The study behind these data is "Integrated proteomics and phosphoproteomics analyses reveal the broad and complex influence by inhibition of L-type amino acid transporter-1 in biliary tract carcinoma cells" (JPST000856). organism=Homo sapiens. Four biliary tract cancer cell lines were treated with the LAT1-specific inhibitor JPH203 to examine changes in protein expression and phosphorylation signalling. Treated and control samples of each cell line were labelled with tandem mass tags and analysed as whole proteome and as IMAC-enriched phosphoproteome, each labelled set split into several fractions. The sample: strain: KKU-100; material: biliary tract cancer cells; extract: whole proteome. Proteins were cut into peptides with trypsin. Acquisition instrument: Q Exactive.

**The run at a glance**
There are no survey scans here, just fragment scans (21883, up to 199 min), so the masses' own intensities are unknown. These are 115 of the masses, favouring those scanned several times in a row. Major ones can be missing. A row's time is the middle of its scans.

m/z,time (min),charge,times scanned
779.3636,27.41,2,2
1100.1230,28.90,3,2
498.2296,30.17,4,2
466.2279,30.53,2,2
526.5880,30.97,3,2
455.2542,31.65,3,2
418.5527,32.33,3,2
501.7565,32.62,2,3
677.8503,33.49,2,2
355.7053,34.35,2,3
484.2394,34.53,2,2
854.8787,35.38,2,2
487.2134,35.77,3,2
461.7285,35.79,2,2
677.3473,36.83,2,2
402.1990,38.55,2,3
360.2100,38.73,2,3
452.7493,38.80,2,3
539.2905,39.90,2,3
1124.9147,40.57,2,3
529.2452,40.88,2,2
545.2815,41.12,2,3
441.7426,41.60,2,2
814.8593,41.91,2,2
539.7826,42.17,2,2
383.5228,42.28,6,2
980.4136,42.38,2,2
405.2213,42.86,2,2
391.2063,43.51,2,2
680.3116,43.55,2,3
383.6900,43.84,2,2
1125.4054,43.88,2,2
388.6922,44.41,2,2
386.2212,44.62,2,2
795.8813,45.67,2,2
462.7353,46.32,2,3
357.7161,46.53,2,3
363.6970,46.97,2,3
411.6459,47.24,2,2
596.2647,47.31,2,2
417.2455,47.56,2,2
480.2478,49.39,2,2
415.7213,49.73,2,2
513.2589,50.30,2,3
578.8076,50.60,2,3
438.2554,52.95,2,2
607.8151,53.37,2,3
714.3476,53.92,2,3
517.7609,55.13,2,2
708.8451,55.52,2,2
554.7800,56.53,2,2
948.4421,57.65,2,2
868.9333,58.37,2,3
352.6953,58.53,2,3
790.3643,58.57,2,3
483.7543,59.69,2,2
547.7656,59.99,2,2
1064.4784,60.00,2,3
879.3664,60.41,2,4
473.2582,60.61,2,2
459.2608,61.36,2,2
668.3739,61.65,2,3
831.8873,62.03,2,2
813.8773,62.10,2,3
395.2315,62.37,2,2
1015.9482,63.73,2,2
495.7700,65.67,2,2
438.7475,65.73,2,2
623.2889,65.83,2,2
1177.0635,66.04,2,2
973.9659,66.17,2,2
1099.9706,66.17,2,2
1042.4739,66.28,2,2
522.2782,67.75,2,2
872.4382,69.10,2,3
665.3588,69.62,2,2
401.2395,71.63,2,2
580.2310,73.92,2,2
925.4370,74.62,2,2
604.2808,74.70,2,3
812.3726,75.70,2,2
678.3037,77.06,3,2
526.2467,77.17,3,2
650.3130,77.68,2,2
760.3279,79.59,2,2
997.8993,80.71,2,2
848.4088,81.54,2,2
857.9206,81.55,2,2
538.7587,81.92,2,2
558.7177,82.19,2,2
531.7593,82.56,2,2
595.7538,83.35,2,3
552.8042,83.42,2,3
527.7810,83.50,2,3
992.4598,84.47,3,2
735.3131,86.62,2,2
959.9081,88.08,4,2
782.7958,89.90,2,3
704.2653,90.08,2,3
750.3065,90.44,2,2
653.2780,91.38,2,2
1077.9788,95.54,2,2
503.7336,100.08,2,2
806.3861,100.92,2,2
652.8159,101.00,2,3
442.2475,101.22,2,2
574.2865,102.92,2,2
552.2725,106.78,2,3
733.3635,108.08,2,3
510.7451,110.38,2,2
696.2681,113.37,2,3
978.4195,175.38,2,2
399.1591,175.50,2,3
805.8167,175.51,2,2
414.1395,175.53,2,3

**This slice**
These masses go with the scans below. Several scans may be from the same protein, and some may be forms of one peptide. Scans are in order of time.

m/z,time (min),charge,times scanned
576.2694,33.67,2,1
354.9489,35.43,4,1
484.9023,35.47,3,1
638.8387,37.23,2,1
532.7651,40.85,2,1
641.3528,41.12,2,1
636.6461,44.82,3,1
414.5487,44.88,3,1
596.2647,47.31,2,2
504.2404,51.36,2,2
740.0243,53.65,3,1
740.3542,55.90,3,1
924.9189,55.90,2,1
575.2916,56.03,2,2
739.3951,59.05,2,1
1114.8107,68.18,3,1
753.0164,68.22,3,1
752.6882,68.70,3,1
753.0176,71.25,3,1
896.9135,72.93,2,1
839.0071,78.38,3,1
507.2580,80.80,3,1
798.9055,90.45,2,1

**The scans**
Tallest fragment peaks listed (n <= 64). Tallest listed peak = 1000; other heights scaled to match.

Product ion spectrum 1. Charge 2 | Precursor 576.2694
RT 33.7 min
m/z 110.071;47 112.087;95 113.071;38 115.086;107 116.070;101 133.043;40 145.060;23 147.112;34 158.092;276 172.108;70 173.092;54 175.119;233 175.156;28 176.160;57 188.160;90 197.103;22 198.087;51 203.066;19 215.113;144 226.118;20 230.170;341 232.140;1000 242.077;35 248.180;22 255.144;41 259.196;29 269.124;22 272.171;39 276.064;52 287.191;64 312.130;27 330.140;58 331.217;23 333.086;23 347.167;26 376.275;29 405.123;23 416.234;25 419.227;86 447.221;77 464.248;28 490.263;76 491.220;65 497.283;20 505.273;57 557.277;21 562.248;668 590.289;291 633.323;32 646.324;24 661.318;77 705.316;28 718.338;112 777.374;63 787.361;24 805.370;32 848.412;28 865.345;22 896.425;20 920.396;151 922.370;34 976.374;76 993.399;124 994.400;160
Ion assignments:
232.14	y2
562.25	b3
230.17	cleaved tag
590.29	y6
158.09	y1-NH3
175.12	y1
920.40	b7
215.11	y2-NH3
718.34	b5
112.09	Imm-R-NH3
419.23	a2
661.32	b4
447.22	b2
491.22	y5
287.19	b1
777.37	a6
330.14	y3-NH3
276.06	int C[Carbamidomethyl]D
133.04	Imm-C(cam)
633.32	a4
805.37	b6
259.20	a1
705.32	y7
347.17	y3
787.36	b6-H2O
145.06	int GS
865.35	y8
203.07	int SD
Match: [TMT6plex]-GC[Carbamidomethyl]DVGSDGR (near certain, 99%)

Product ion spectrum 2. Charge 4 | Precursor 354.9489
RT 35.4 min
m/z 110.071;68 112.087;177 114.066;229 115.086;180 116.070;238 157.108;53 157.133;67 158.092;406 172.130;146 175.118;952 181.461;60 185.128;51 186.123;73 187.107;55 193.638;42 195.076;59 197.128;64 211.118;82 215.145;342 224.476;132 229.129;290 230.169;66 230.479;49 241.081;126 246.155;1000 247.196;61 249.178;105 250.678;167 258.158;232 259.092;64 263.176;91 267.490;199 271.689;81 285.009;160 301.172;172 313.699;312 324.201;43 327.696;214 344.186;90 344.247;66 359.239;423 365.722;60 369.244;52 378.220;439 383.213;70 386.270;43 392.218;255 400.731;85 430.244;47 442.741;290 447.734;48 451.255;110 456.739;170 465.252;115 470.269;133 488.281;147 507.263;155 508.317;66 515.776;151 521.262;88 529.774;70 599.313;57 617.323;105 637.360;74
Ion assignments:
246.16	y2
175.12	y1
359.24	y3
158.09	y1-NH3
229.13	y2-NH3
392.22	b4-NH3^2+
327.70	b3-NH3^2+
267.49	b4^3+
112.09	Imm-R-NH3
456.74	b5-NH3^2+
488.28	y4
470.27	y4-H2O
224.48	b3^3+
241.08	int EE-H2O
465.25	b5^2+
617.32	y5
263.18	b2-NH3^2+
521.26	b6-NH3^2+
400.73	b4^2+
271.69	b2^2+
529.77	b6^2+
157.13	int LA-CO
230.17	cleaved tag
259.09	int EE
181.46	b2^3+
599.31	y5-H2O
157.11	y1-H2O
185.13	int LA
386.27	b1
193.64	b1^2+
Match: [TMT6plex]-RREEEELAR (near certain, 99%)

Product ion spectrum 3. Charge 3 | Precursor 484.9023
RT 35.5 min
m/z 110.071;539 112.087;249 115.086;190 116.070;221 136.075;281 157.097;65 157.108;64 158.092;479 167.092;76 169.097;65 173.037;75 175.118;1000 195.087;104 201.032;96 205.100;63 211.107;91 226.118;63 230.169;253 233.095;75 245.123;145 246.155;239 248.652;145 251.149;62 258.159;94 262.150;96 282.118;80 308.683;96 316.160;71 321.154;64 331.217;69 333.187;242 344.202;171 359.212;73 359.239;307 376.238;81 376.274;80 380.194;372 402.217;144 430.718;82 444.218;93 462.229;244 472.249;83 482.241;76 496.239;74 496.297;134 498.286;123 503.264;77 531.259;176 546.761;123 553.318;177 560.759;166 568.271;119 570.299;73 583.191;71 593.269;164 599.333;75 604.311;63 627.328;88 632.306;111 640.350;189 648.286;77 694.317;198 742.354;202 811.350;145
Ion assignments:
175.12	y1
158.09	y1-NH3
380.19	b4^2+
230.17	cleaved tag
112.09	Imm-R-NH3
462.23	y4
333.19	y3
742.35	b4-NH3
694.32	y6
560.76	b7^2+
593.27	y5
245.12	y2-NH3
498.29	b2-NH3
262.15	y2
258.16	b2^2+
444.22	y4-H2O
627.33	b3-NH3
430.72	b5^2+
233.10	int TM
496.24	b6^2+
359.21	b1
316.16	y3-NH3
331.22	a1
157.11	y1-H2O
205.10	int TM-CO
Match: [TMT6plex]-EREDTMEASR (near certain, 99%)

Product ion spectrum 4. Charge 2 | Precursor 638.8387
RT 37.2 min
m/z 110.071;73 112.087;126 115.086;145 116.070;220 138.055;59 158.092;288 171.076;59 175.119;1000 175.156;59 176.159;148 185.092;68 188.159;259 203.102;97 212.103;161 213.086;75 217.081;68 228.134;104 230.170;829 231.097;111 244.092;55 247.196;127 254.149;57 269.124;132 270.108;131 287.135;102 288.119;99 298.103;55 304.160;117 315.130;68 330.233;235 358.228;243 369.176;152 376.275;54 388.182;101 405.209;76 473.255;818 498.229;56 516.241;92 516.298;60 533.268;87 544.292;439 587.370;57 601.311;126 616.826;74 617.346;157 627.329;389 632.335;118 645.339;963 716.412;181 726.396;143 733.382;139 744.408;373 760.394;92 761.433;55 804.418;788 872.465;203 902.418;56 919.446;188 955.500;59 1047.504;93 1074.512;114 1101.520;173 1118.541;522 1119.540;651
Ion assignments:
175.12	y1
645.34	b4
230.17	cleaved tag
473.26	b2
804.42	y7
544.29	b3
627.33	b4-H2O
744.41	b5
158.09	y1-NH3
358.23	b1
330.23	a1
872.47	b6
919.45	y8
716.41	a5
617.35	a4
726.40	b5-H2O
733.38	y6
270.11	int DAT-H2O
112.09	Imm-R-NH3
632.34	y5
304.16	y2
231.10	int TE
228.13	int VQ
287.14	y2-NH3
388.18	y3-NH3
288.12	int DAT
203.10	int TE-CO
516.24	y4-NH3
533.27	y4
405.21	y3
213.09	int TE-H2O
516.30	a3
955.50	b7-H2O
902.42	y8-NH3
Match: [TMT6plex]-QDATVQTER (near certain, 99%)

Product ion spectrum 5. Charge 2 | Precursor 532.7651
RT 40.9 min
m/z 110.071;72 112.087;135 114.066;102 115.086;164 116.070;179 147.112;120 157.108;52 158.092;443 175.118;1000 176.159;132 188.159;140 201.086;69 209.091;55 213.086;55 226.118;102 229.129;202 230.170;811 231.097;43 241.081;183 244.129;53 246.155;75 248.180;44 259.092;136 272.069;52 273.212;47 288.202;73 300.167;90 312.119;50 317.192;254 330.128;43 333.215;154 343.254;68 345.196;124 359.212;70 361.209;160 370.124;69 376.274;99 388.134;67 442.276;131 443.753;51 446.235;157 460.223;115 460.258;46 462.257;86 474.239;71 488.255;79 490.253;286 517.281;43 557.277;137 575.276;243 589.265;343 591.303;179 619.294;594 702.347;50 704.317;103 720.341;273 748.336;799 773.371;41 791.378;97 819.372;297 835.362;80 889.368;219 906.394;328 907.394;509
Ion assignments:
175.12	y1
230.17	cleaved tag
748.34	b4
619.29	b3
158.09	y1-NH3
819.37	b5
490.25	b2
720.34	a4
317.19	y3
575.28	y5
229.13	y2-NH3
241.08	int EE-H2O
591.30	a3
361.21	b1
446.24	y4
333.22	a1
259.09	int EE
112.09	Imm-R-NH3
704.32	y6
791.38	a5
300.17	y3-NH3
462.26	a2
246.16	y2
370.12	int EEE-H2O
201.09	int EA
388.13	int EEE
157.11	y1-H2O
312.12	int EEA-H2O
330.13	int EEA
231.10	int EE-CO
Match: [TMT6plex]-MEEEAAR (near certain, 99%)

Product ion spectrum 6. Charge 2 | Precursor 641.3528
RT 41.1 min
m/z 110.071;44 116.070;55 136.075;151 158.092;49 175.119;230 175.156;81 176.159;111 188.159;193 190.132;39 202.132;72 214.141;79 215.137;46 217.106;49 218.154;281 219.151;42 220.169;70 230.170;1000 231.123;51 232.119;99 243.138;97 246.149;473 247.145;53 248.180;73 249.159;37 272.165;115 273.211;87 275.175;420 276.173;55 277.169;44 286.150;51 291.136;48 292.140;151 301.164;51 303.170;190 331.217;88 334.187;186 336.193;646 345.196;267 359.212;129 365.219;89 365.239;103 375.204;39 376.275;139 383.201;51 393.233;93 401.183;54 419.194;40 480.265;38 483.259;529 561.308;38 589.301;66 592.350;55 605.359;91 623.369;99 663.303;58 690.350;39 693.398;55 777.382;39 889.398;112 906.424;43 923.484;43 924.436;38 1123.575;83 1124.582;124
Ion assignments:
230.17	cleaved tag
376.28	y1
359.21	b1
331.22	a1
589.30	b3
693.40	y4
592.35	y3
923.48	y6
906.42	b6
690.35	b4
777.38	b5
561.31	a3
Match: [TMT6plex]-ETETSEK[TMT6plex] (likely, 70%)

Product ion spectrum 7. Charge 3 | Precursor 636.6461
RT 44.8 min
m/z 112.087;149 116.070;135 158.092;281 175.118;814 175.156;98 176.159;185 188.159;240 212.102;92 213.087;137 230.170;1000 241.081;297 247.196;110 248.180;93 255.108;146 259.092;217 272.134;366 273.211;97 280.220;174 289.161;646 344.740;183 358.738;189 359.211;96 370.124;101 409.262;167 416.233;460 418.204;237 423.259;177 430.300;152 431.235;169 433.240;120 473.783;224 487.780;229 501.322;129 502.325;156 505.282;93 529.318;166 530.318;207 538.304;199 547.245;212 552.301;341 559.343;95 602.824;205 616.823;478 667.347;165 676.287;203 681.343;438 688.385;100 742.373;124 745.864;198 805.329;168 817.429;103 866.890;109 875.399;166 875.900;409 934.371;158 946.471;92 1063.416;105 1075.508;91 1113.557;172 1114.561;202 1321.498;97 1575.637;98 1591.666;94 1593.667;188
Ion assignments:
230.17	cleaved tag
175.12	y1
289.16	y2
616.82	b6^2+
681.34	b7^2+
272.13	y2-NH3
552.30	b5^2+
158.09	y1-NH3
418.20	y3
487.78	b4^2+
547.25	y4
676.29	y5
745.86	b8^2+
358.74	b2^2+
423.26	b3^2+
805.33	y6
934.37	y7
112.09	Imm-R-NH3
1063.42	y8
1321.50	y10
Match: [TMT6plex]-K[TMT6plex]EEEEEEEENR (near certain, 99%)

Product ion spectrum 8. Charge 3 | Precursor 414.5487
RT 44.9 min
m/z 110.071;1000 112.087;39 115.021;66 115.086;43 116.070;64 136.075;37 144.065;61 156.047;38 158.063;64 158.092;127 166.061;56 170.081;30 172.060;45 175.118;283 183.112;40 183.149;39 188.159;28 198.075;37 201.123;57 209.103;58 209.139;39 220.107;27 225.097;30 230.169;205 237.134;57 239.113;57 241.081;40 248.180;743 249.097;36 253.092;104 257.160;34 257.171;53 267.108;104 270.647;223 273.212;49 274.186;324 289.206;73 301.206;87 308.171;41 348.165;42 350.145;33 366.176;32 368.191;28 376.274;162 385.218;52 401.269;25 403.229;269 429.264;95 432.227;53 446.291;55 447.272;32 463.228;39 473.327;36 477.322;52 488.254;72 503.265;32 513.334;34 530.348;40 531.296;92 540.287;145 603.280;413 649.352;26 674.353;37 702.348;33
Ion assignments:
110.07	Imm-H
603.28	b3
274.19	y2
175.12	y1
403.23	y3
270.65	y4^2+
230.17	cleaved tag
540.29	y4
158.09	y1-NH3
267.11	int HE
237.13	int VH
239.11	int HE-CO
385.22	y3-H2O
348.17	int EVH-H2O
112.09	Imm-R-NH3
209.14	int VH-CO
674.35	a4
249.10	int HE-H2O
257.16	y2-NH3
702.35	b4
366.18	int EVH
Match: [TMT6plex]-DQ[Deamidated]EVHEVR (toss-up, 50%) / [TMT6plex]-DQ[Deamidated]EVEHVR (long shot, 25%)

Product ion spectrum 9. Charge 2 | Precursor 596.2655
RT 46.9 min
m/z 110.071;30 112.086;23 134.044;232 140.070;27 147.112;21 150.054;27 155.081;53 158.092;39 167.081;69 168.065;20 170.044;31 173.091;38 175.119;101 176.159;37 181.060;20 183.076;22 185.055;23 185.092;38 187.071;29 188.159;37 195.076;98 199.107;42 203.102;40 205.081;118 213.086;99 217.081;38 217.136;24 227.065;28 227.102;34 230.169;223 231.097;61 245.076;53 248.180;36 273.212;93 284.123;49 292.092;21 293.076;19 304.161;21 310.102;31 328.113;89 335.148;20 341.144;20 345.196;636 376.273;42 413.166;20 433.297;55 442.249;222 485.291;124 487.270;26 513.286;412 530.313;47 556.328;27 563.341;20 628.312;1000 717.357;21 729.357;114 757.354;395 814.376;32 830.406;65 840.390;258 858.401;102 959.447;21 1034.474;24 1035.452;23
Ion assignments:
628.31	b4
345.20	b1
513.29	b3
757.35	b5
840.39	b6-H2O
134.04	y1
230.17	cleaved tag
442.25	b2
485.29	a3
205.08	y2
729.36	a5
858.40	b6
213.09	int ET-H2O
830.41	a6
231.10	int ET
245.08	int DE
284.12	int PAD
203.10	int ET-CO
217.08	int DE-CO
187.07	y2-H2O
227.07	int DE-H2O
413.17	int PADE
Match: [TMT6plex]-DPADETEAD (near certain, 99%)

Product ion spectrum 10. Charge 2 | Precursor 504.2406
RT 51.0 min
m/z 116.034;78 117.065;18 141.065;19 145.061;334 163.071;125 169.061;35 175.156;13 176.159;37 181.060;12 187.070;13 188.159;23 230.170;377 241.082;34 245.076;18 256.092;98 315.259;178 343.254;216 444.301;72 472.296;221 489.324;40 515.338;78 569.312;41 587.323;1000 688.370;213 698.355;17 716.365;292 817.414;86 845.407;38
Ion assignments:
587.32	b3
230.17	cleaved tag
145.06	y2-H2O
716.37	b4
472.30	b2
343.25	b1
688.37	a4
315.26	a1
163.07	y2
817.41	a5
444.30	a2
569.31	b3-H2O
845.41	b5
169.06	int EG-H2O
245.08	int ED
698.36	b4-H2O
187.07	int EG
Match: [TMT6plex]-IEDEEGS (toss-up, 50%) / [TMT6plex]-LEDEEGS (toss-up, 50%)

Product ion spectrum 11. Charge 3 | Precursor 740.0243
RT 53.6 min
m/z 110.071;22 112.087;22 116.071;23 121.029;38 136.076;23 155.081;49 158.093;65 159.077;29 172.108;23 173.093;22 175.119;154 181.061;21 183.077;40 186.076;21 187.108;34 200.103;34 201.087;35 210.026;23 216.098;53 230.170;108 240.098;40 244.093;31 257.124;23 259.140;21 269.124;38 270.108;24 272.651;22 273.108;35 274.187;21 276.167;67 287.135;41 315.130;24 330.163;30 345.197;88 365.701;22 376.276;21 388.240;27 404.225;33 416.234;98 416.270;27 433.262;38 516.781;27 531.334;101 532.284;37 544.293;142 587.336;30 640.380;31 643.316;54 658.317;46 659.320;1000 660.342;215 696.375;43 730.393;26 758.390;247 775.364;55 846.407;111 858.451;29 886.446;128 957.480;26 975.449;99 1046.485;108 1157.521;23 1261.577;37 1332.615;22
Ion assignments:
659.32	b4
758.39	b5
660.34	y5
175.12	y1
544.29	b3
886.45	b6
846.41	y7
230.17	cleaved tag
1046.49	y9
975.45	y8
416.23	b2
345.20	b1
276.17	y2
158.09	y1-NH3
775.36	y6
643.32	y5-NH3
216.10	int SQ
287.14	int QAS
183.08	int AE-H2O
269.12	int QAS-H2O
532.28	y4
1261.58	y11
201.09	int AE
200.10	int AQ
404.23	y3
244.09	int QD
159.08	int AS
858.45	a6
388.24	a2
730.39	a5
957.48	b7
315.13	int AQD
1157.52	y10-NH3
172.11	int AQ-CO
257.12	int QQ
112.09	Imm-R-NH3
173.09	int AE-CO
1332.62	y12
259.14	y2-NH3
Match: [TMT6plex]-DAQDVQASQAEADQQQTR (near certain, 99%)

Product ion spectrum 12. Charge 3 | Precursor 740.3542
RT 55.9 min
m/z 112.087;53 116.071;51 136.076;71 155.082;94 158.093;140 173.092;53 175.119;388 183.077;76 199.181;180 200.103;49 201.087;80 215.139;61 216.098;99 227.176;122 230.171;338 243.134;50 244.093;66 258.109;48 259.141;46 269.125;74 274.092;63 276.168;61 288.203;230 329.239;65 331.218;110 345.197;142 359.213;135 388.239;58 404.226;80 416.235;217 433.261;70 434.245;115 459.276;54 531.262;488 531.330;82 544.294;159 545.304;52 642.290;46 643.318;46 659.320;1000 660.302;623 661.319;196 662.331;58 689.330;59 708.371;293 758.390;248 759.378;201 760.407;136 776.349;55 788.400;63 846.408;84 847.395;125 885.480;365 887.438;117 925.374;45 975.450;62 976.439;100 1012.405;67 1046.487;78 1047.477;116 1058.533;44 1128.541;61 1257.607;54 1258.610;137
Ion assignments:
659.32	b4
175.12	y1
230.17	cleaved tag
758.39	b5
416.24	b2
544.29	b3
345.20	b1
158.09	y1-NH3
847.40	y7
1047.48	y9
976.44	y8
404.23	y3
276.17	y2
388.24	a2
776.35	y6
112.09	Imm-R-NH3
643.32	y5-H2O
642.29	b4-NH3
259.14	y2-NH3
Match: [TMT6plex]-DAQDVQASQAEADQQ[Deamidated]QTR (toss-up, 45%) / [TMT6plex]-DAQDVQASQAEADQ[Deamidated]QQTR (long shot, 35%) / [TMT6plex]-DAQDVQASQAEADQQQTR via the M+1 peak (long shot, 5%)

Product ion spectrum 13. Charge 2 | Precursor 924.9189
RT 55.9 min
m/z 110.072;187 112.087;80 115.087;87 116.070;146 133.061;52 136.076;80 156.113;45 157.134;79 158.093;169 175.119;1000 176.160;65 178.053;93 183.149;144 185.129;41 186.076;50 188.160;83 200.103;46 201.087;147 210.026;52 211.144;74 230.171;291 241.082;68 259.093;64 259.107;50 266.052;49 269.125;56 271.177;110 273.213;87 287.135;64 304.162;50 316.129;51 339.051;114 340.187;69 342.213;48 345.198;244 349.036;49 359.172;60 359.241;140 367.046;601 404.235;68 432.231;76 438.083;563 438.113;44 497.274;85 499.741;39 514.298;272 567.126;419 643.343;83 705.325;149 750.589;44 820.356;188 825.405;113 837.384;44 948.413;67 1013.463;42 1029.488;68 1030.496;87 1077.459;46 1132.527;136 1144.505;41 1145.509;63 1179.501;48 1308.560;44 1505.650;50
Ion assignments:
175.12	y1
230.17	cleaved tag
514.30	y4
345.20	b1
820.36	b6
158.09	y1-NH3
705.33	b5
1030.50	y8 iso1
497.27	y4-NH3
643.34	y5
112.09	Imm-R-NH3
432.23	b2
340.19	int EPL
404.24	a2
1029.49	y8
948.41	b7
287.14	y2-NH3
304.16	y2
1077.46	b8
1144.51	y9
Match: [TMT6plex]-DSGTDDQEEEPLER (near certain, 99%)

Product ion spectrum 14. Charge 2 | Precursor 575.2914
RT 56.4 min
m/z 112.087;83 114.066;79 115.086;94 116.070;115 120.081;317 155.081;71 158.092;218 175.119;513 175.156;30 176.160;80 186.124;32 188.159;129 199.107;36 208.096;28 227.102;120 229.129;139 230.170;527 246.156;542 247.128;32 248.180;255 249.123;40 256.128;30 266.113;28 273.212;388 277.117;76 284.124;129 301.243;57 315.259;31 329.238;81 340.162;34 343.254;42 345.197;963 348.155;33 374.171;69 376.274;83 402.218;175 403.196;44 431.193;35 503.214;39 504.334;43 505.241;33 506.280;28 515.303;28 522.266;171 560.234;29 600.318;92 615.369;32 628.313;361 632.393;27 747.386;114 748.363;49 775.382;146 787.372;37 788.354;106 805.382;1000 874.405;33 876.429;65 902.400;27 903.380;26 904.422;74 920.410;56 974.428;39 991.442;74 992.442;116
Ion assignments:
805.38	y7
345.20	b1
246.16	y2
230.17	cleaved tag
175.12	y1
628.31	b4
120.08	Imm-F
158.09	y1-NH3
402.22	b2
522.27	y4
775.38	b5
229.13	y2-NH3
284.12	int GPE
227.10	int PE
747.39	a5
788.35	y7-NH3
600.32	a4
112.09	Imm-R-NH3
277.12	int EF
904.42	b6
155.08	int GP
374.17	int PEF
876.43	a6
748.36	y6
403.20	y7^2+
249.12	int EF-CO
503.21	int PEFE
787.37	y7-H2O
199.11	int PE-CO
431.19	int GPEF
348.16	int FEA
505.24	y4-NH3
266.11	int GPE-H2O
Match: [TMT6plex]-N[Deamidated]GPEFEAR (near certain, 99%)

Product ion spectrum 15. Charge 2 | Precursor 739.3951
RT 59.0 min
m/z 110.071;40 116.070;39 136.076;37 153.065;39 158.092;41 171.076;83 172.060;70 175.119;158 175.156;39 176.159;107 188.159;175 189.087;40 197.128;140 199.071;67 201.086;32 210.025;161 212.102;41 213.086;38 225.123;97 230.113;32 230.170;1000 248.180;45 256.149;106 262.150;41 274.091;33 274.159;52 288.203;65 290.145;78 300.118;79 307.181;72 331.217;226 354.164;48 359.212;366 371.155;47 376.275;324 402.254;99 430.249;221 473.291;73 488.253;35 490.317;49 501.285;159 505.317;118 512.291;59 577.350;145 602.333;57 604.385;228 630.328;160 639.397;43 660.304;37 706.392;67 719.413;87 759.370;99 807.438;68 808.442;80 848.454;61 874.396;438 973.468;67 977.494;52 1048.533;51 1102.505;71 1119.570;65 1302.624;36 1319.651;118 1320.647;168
Ion assignments:
230.17	cleaved tag
874.40	b6
359.21	b1
376.28	y1
604.39	y3
331.22	a1
430.25	b2
630.33	b4
501.29	b3
505.32	y2
402.25	a2
759.37	b5
719.41	y4
473.29	a3
1102.51	b8
973.47	b7
1119.57	y8
848.45	y5
602.33	a4
977.49	y6
1048.53	y7
201.09	int AE
Match: [TMT6plex]-EAAEQ[Deamidated]DVEK[TMT6plex] (near certain, 99%)

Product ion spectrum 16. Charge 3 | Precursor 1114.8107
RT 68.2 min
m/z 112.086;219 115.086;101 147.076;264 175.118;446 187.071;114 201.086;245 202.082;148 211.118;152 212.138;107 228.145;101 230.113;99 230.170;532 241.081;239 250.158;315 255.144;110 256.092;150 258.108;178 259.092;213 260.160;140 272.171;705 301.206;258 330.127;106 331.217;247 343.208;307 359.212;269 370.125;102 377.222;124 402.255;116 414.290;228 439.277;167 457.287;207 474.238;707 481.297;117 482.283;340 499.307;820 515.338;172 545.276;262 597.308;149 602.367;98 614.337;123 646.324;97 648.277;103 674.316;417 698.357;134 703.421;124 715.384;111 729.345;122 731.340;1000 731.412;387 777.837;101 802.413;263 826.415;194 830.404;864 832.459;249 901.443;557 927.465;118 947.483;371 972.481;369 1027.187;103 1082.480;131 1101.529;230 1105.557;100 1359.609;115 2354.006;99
Ion assignments:
731.34	b5
830.40	b6
499.31	y4
474.24	b2
272.17	y2
901.44	b7
230.17	cleaved tag
175.12	y1
674.32	b4
972.48	b8
482.28	y4-NH3
250.16	y4^2+
359.21	b1
802.41	a6
545.28	b3
331.22	a1
201.09	int AE
241.08	int EE-H2O
1101.53	b9
112.09	Imm-R-NH3
259.09	int EE
826.42	y8-NH3
258.11	int EQ
597.31	y5-NH3
698.36	y6-NH3
614.34	y5
927.47	y9-NH3
481.30	y4-H2O
1359.61	b11
187.07	int DA
715.38	y6
255.14	y2-NH3
330.13	int AEE
228.15	int AR
230.11	int TGA
646.32	a4
Match: [TMT6plex]-EDAEGVAAEEEQEGDS[Phospho]GEQETGATDARPR (very likely, 90%) / [TMT6plex]-EDAEGVAAEEEQEGDSGEQET[Phospho]GATDARPR (long shot, 10%)

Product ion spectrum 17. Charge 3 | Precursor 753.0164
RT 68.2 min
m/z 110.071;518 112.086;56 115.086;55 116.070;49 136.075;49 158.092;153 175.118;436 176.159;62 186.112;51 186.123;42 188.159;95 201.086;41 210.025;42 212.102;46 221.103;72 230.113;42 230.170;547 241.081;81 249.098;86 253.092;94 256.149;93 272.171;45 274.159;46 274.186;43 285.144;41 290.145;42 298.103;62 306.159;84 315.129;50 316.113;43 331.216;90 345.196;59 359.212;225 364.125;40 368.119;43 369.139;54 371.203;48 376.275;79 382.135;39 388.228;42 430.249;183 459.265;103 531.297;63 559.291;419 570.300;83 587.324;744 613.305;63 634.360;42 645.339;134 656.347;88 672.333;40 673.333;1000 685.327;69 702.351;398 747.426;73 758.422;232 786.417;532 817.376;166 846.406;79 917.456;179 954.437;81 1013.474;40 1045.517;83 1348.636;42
Ion assignments:
673.33	b4
587.32	y5
230.17	cleaved tag
786.42	b5
110.07	Imm-H
175.12	y1
559.29	b3
702.35	y6
758.42	a5
359.21	b1
430.25	b2
917.46	b6
817.38	y7
158.09	y1-NH3
645.34	a4
459.27	y4
253.09	int HD
331.22	a1
570.30	y5-NH3
1045.52	b7
954.44	y8
685.33	y6-NH3
531.30	a3
112.09	Imm-R-NH3
315.13	int AEN
371.20	y3-NH3
274.19	y2
368.12	int HDN[Deamidated]
388.23	y3
201.09	int AE
364.13	int EHD-H2O
382.14	int EHD
Match: [TMT6plex]-EAENLMQEEHDN[Deamidated]QANVR (near certain, 99%)

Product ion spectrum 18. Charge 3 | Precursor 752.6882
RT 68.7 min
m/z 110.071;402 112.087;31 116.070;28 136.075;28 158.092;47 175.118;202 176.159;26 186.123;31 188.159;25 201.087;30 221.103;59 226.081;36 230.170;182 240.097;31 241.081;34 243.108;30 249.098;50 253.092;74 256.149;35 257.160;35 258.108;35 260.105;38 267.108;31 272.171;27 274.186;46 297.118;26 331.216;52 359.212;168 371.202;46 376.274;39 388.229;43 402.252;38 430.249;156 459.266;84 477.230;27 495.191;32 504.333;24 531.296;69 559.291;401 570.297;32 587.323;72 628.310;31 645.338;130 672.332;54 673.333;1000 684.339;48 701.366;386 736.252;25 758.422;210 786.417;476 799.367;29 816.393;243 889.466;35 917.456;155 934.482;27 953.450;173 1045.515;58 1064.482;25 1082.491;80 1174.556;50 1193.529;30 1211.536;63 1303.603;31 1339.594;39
Against scan 17, this peptide measures about 0.98 Da lighter. Recurring here: scan 17's b5, b6, b7, y1, y2, y3, y4 and y5. Shifted by that mass: scan 17's y6 to 701.37, y7 to 816.39, y8 to 953.45.
Ion assignments:
673.33	b4
786.42	b5
110.07	Imm-H
559.29	b3
701.37	y6
816.39	y7
758.42	a5
175.12	y1
230.17	cleaved tag
953.45	y8
359.21	b1
430.25	b2
917.46	b6
645.34	a4
459.27	y4
1082.49	y9
253.09	int HD
587.32	y5
531.30	a3
1211.54	y10
1045.52	b7
331.22	a1
249.10	int EH-H2O
1174.56	b8
684.34	y6-NH3
158.09	y1-NH3
371.20	y3-NH3
274.19	y2
388.23	y3
1339.59	y11
260.11	int MQ
402.25	a2
258.11	int QE
257.16	y2-NH3
889.47	a6
570.30	y5-NH3
495.19	int HDNQ
267.11	int EH
240.10	int QE-H2O
1303.60	b9
112.09	Imm-R-NH3
1193.53	y10-H2O
201.09	int AE
243.11	int NQ
799.37	y7-NH3
477.23	y8^2+
1064.48	y9-H2O
Match: [TMT6plex]-EAENLMQEEHDNQANVR (near certain, 99%)

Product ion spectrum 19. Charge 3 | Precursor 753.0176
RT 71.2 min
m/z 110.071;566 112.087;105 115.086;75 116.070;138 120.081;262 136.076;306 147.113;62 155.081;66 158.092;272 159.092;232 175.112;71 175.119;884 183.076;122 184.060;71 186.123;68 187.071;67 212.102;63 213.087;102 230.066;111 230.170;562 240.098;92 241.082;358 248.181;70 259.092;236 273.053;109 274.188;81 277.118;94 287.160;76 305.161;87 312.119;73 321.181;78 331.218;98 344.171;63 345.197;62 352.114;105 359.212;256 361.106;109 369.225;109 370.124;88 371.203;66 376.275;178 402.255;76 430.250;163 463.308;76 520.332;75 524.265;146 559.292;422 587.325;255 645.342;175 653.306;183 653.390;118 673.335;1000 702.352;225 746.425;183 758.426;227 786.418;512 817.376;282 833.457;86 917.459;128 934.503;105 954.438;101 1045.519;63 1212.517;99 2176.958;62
Same precursor as scan 17, but 3 min later. Recurring here: scan 17's b6, b7, y1, y2, y5, y6, y7 and y8.
Ion assignments:
673.34	b4
175.12	y1
110.07	Imm-H
230.17	cleaved tag
786.42	b5
559.29	b3
241.08	int EE-H2O
817.38	y7
158.09	y1-NH3
359.21	b1
587.33	y5
259.09	int EE
758.43	a5
702.35	y6
645.34	a4
430.25	b2
917.46	b6
112.09	Imm-R-NH3
954.44	y8
1212.52	y10
331.22	a1
274.19	y2
402.26	a2
371.20	y3-NH3
1045.52	b7
Match: [TMT6plex]-EAENLMQEEHDN[Deamidated]QANVR (near certain, 98%)

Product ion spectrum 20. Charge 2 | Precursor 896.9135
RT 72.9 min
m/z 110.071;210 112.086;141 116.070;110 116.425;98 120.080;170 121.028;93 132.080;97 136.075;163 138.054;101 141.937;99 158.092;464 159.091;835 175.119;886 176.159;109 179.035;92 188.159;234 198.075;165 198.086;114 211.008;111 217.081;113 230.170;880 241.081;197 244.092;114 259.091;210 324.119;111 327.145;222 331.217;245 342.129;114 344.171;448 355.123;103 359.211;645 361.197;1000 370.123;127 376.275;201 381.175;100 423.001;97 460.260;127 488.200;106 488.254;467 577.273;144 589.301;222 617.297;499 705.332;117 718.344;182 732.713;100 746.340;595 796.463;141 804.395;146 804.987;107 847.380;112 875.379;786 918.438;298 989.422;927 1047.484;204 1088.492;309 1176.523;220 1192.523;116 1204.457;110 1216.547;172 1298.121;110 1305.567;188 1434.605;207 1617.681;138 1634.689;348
Ion assignments:
361.20	y2
989.42	b6
175.12	y1
230.17	cleaved tag
159.09	Imm-W
875.38	b5
359.21	b1
746.34	b4
617.30	b3
488.25	b2
158.09	y1-NH3
344.17	y2-NH3
1088.49	b7
918.44	y7
331.22	a1
589.30	a3
1176.52	y9
259.09	int EE
1434.61	y11
1047.48	y8
241.08	int EE-H2O
1305.57	y10
718.34	a4
1216.55	b8
804.40	y6
577.27	y4
112.09	Imm-R-NH3
460.26	a2
705.33	y5
244.09	int EN
217.08	int SE
847.38	a5
Match: [TMT6plex]-EEEEENVQSEWR (near certain, 99%)

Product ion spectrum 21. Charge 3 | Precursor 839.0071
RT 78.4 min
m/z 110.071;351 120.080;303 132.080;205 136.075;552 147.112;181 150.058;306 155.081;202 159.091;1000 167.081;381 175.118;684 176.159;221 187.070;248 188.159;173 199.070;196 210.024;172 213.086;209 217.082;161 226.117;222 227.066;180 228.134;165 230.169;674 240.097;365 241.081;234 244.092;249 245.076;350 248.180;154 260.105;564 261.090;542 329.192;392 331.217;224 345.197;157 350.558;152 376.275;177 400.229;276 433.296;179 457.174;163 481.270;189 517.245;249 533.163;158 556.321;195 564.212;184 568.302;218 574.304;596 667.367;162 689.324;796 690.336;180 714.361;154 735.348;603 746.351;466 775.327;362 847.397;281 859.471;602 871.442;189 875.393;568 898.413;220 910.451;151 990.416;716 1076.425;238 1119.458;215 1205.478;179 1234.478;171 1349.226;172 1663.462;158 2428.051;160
Ion assignments:
159.09	Imm-W
689.32	b4
990.42	b7
230.17	cleaved tag
574.30	b3
875.39	b6
260.11	y2-H2O
261.09	y2-NH3
746.35	b5
150.06	y1
847.40	a6
331.22	b1
1119.46	b8
1234.48	b9
Match: [TMT6plex]-TQDDGEDEN[Deamidated]NTWN[Deamidated]GNSTQQM (toss-up, 55%) / [TMT6plex]-TQDDGEDEN[Deamidated]NTWNGN[Deamidated]STQQM (long shot, 10%) / [TMT6plex]-TQDDGEDEN[Deamidated]N[Deamidated]TWNGNSTQQM (long shot, 5%) / [TMT6plex]-TQDDGEDENN[Deamidated]TWN[Deamidated]GNSTQQM (long shot, 5%)

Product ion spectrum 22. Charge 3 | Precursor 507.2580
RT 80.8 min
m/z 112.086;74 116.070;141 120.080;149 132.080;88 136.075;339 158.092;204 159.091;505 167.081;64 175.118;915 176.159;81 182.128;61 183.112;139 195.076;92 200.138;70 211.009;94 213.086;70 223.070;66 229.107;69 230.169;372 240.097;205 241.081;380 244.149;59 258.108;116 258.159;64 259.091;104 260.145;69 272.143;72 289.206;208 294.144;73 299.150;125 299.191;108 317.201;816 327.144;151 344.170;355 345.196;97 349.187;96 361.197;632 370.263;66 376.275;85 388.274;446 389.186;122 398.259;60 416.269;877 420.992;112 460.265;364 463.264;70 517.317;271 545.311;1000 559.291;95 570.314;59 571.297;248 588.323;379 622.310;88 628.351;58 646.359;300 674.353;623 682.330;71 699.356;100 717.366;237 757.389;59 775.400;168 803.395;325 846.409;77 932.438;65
Ion assignments:
545.31	b3
175.12	y1
416.27	b2
317.20	b1
361.20	y2
674.35	b4
159.09	Imm-W
388.27	a2
241.08	int EE-H2O
588.32	y4
230.17	cleaved tag
460.27	y3
344.17	y2-NH3
803.40	b5
646.36	a4
517.32	a3
571.30	y4-NH3
717.37	y5
289.21	a1
240.10	int EQ-H2O
158.09	y1-NH3
775.40	a5
258.11	int EQ
259.09	int EE
699.36	y5-H2O
846.41	y6
112.09	Imm-R-NH3
932.44	b6
398.26	b2-H2O
570.31	y4-H2O
Match: [TMT6plex]-SVEEEEQVWR (near certain, 99%)

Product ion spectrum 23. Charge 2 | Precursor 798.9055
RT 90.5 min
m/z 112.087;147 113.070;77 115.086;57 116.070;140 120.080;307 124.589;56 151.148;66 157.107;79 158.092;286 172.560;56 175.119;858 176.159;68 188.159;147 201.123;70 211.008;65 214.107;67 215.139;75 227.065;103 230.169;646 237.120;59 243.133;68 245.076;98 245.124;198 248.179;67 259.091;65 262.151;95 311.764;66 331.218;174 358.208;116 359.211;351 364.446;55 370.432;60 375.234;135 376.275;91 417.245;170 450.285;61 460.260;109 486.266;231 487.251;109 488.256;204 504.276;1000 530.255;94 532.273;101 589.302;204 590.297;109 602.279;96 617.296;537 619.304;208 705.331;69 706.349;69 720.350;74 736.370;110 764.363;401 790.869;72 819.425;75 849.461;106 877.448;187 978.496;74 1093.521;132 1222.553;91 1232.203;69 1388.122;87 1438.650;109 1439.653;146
Ion assignments:
504.28	y4
175.12	y1
230.17	cleaved tag
617.30	b3
764.36	b4
359.21	b1
120.08	Imm-F
158.09	y1-NH3
486.27	y4-H2O
619.30	y5
589.30	a3
488.26	b2
245.12	y2-NH3
877.45	b5
331.22	a1
112.09	Imm-R-NH3
375.23	y3
1093.52	b7
358.21	y3-NH3
736.37	a4
487.25	y4-NH3
460.26	a2
227.07	int N[Deamidated]E-H2O
245.08	int N[Deamidated]E
602.28	y5-NH3
262.15	y2
1222.55	b8
157.11	y1-H2O
215.14	int LT
978.50	b6
720.35	y6
201.12	int LS
243.13	int EL
259.09	int EE
Match: [TMT6plex]-EEEFLTN[Deamidated]ELSR (near certain, 99%)

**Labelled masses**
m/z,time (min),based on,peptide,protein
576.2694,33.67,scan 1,[TMT6plex]-GC[Carbamidomethyl]DVGSDGR,HLA-A
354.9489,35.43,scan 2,[TMT6plex]-RREEEELAR,GIGYF2
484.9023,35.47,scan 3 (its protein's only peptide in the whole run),[TMT6plex]-EREDTMEASR,SIPA1L2 (rests on one peptide)
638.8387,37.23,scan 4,[TMT6plex]-QDATVQTER,TP53BP1
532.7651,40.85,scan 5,[TMT6plex]-MEEEAAR,GIGYF2
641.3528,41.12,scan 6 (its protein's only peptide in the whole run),[TMT6plex]-ETETSEK[TMT6plex] (uncertain),"CDK12, if the peptide is right (rests on one peptide)"
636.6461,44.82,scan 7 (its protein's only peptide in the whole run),[TMT6plex]-K[TMT6plex]EEEEEEEENR,FAM177A1 (rests on one peptide)
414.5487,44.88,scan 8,[TMT6plex]-DQ[Deamidated]EVHEVR (only a guess),-
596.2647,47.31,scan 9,[TMT6plex]-DPADETEAD,STMN1
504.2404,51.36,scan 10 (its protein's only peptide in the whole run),[TMT6plex]-IEDEEGS (I or L uncertain),EXOSC7 (or a close relative) (rests on one peptide)
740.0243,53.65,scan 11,[TMT6plex]-DAQDVQASQAEADQQQTR,RRBP1
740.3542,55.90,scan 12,[TMT6plex]-DAQDVQASQAEADQQ[Deamidated]QTR (modification uncertain),RRBP1
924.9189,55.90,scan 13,[TMT6plex]-DSGTDDQEEEPLER,RNASEH2C
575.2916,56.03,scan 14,[TMT6plex]-N[Deamidated]GPEFEAR,SF3A1
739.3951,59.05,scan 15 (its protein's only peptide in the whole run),[TMT6plex]-EAAEQ[Deamidated]DVEK[TMT6plex],RPL13 (rests on one peptide)
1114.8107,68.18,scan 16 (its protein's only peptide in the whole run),[TMT6plex]-EDAEGVAAEEEQEGDS[Phospho]GEQETGATDARPR (site uncertain),DNAJC1 (rests on one peptide)
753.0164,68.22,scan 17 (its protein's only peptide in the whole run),[TMT6plex]-EAENLMQEEHDN[Deamidated]QANVR,IFIT1 (rests on one peptide)
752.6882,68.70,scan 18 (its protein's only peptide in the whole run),[TMT6plex]-EAENLMQEEHDNQANVR,IFIT1 (rests on one peptide)
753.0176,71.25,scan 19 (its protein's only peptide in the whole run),[TMT6plex]-EAENLMQEEHDN[Deamidated]QANVR,IFIT1 (rests on one peptide)
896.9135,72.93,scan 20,[TMT6plex]-EEEEENVQSEWR,SVIL
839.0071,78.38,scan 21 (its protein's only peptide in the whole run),[TMT6plex]-TQDDGEDEN[Deamidated]NTWN[Deamidated]GNSTQQM (uncertain),"UBXN4, if the peptide is right (rests on one peptide)"
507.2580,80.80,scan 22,[TMT6plex]-SVEEEEQVWR,RRBP1
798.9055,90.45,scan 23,[TMT6plex]-EEEFLTN[Deamidated]ELSR,CCDC6

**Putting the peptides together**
- Scans 2 and 5: 2 peptides of GRB10-interacting GYF protein 2 (GIGYF2, Q6Y7W6). These scans cover residues 779-787 and 868-874 of its 1299 residues.
- Scans 11, 12 and 22: 2 peptides of Ribosome-binding protein 1 (RRBP1, Q9P2E9). These scans cover residues 971-988 and 1148-1157 of its 1410 residues.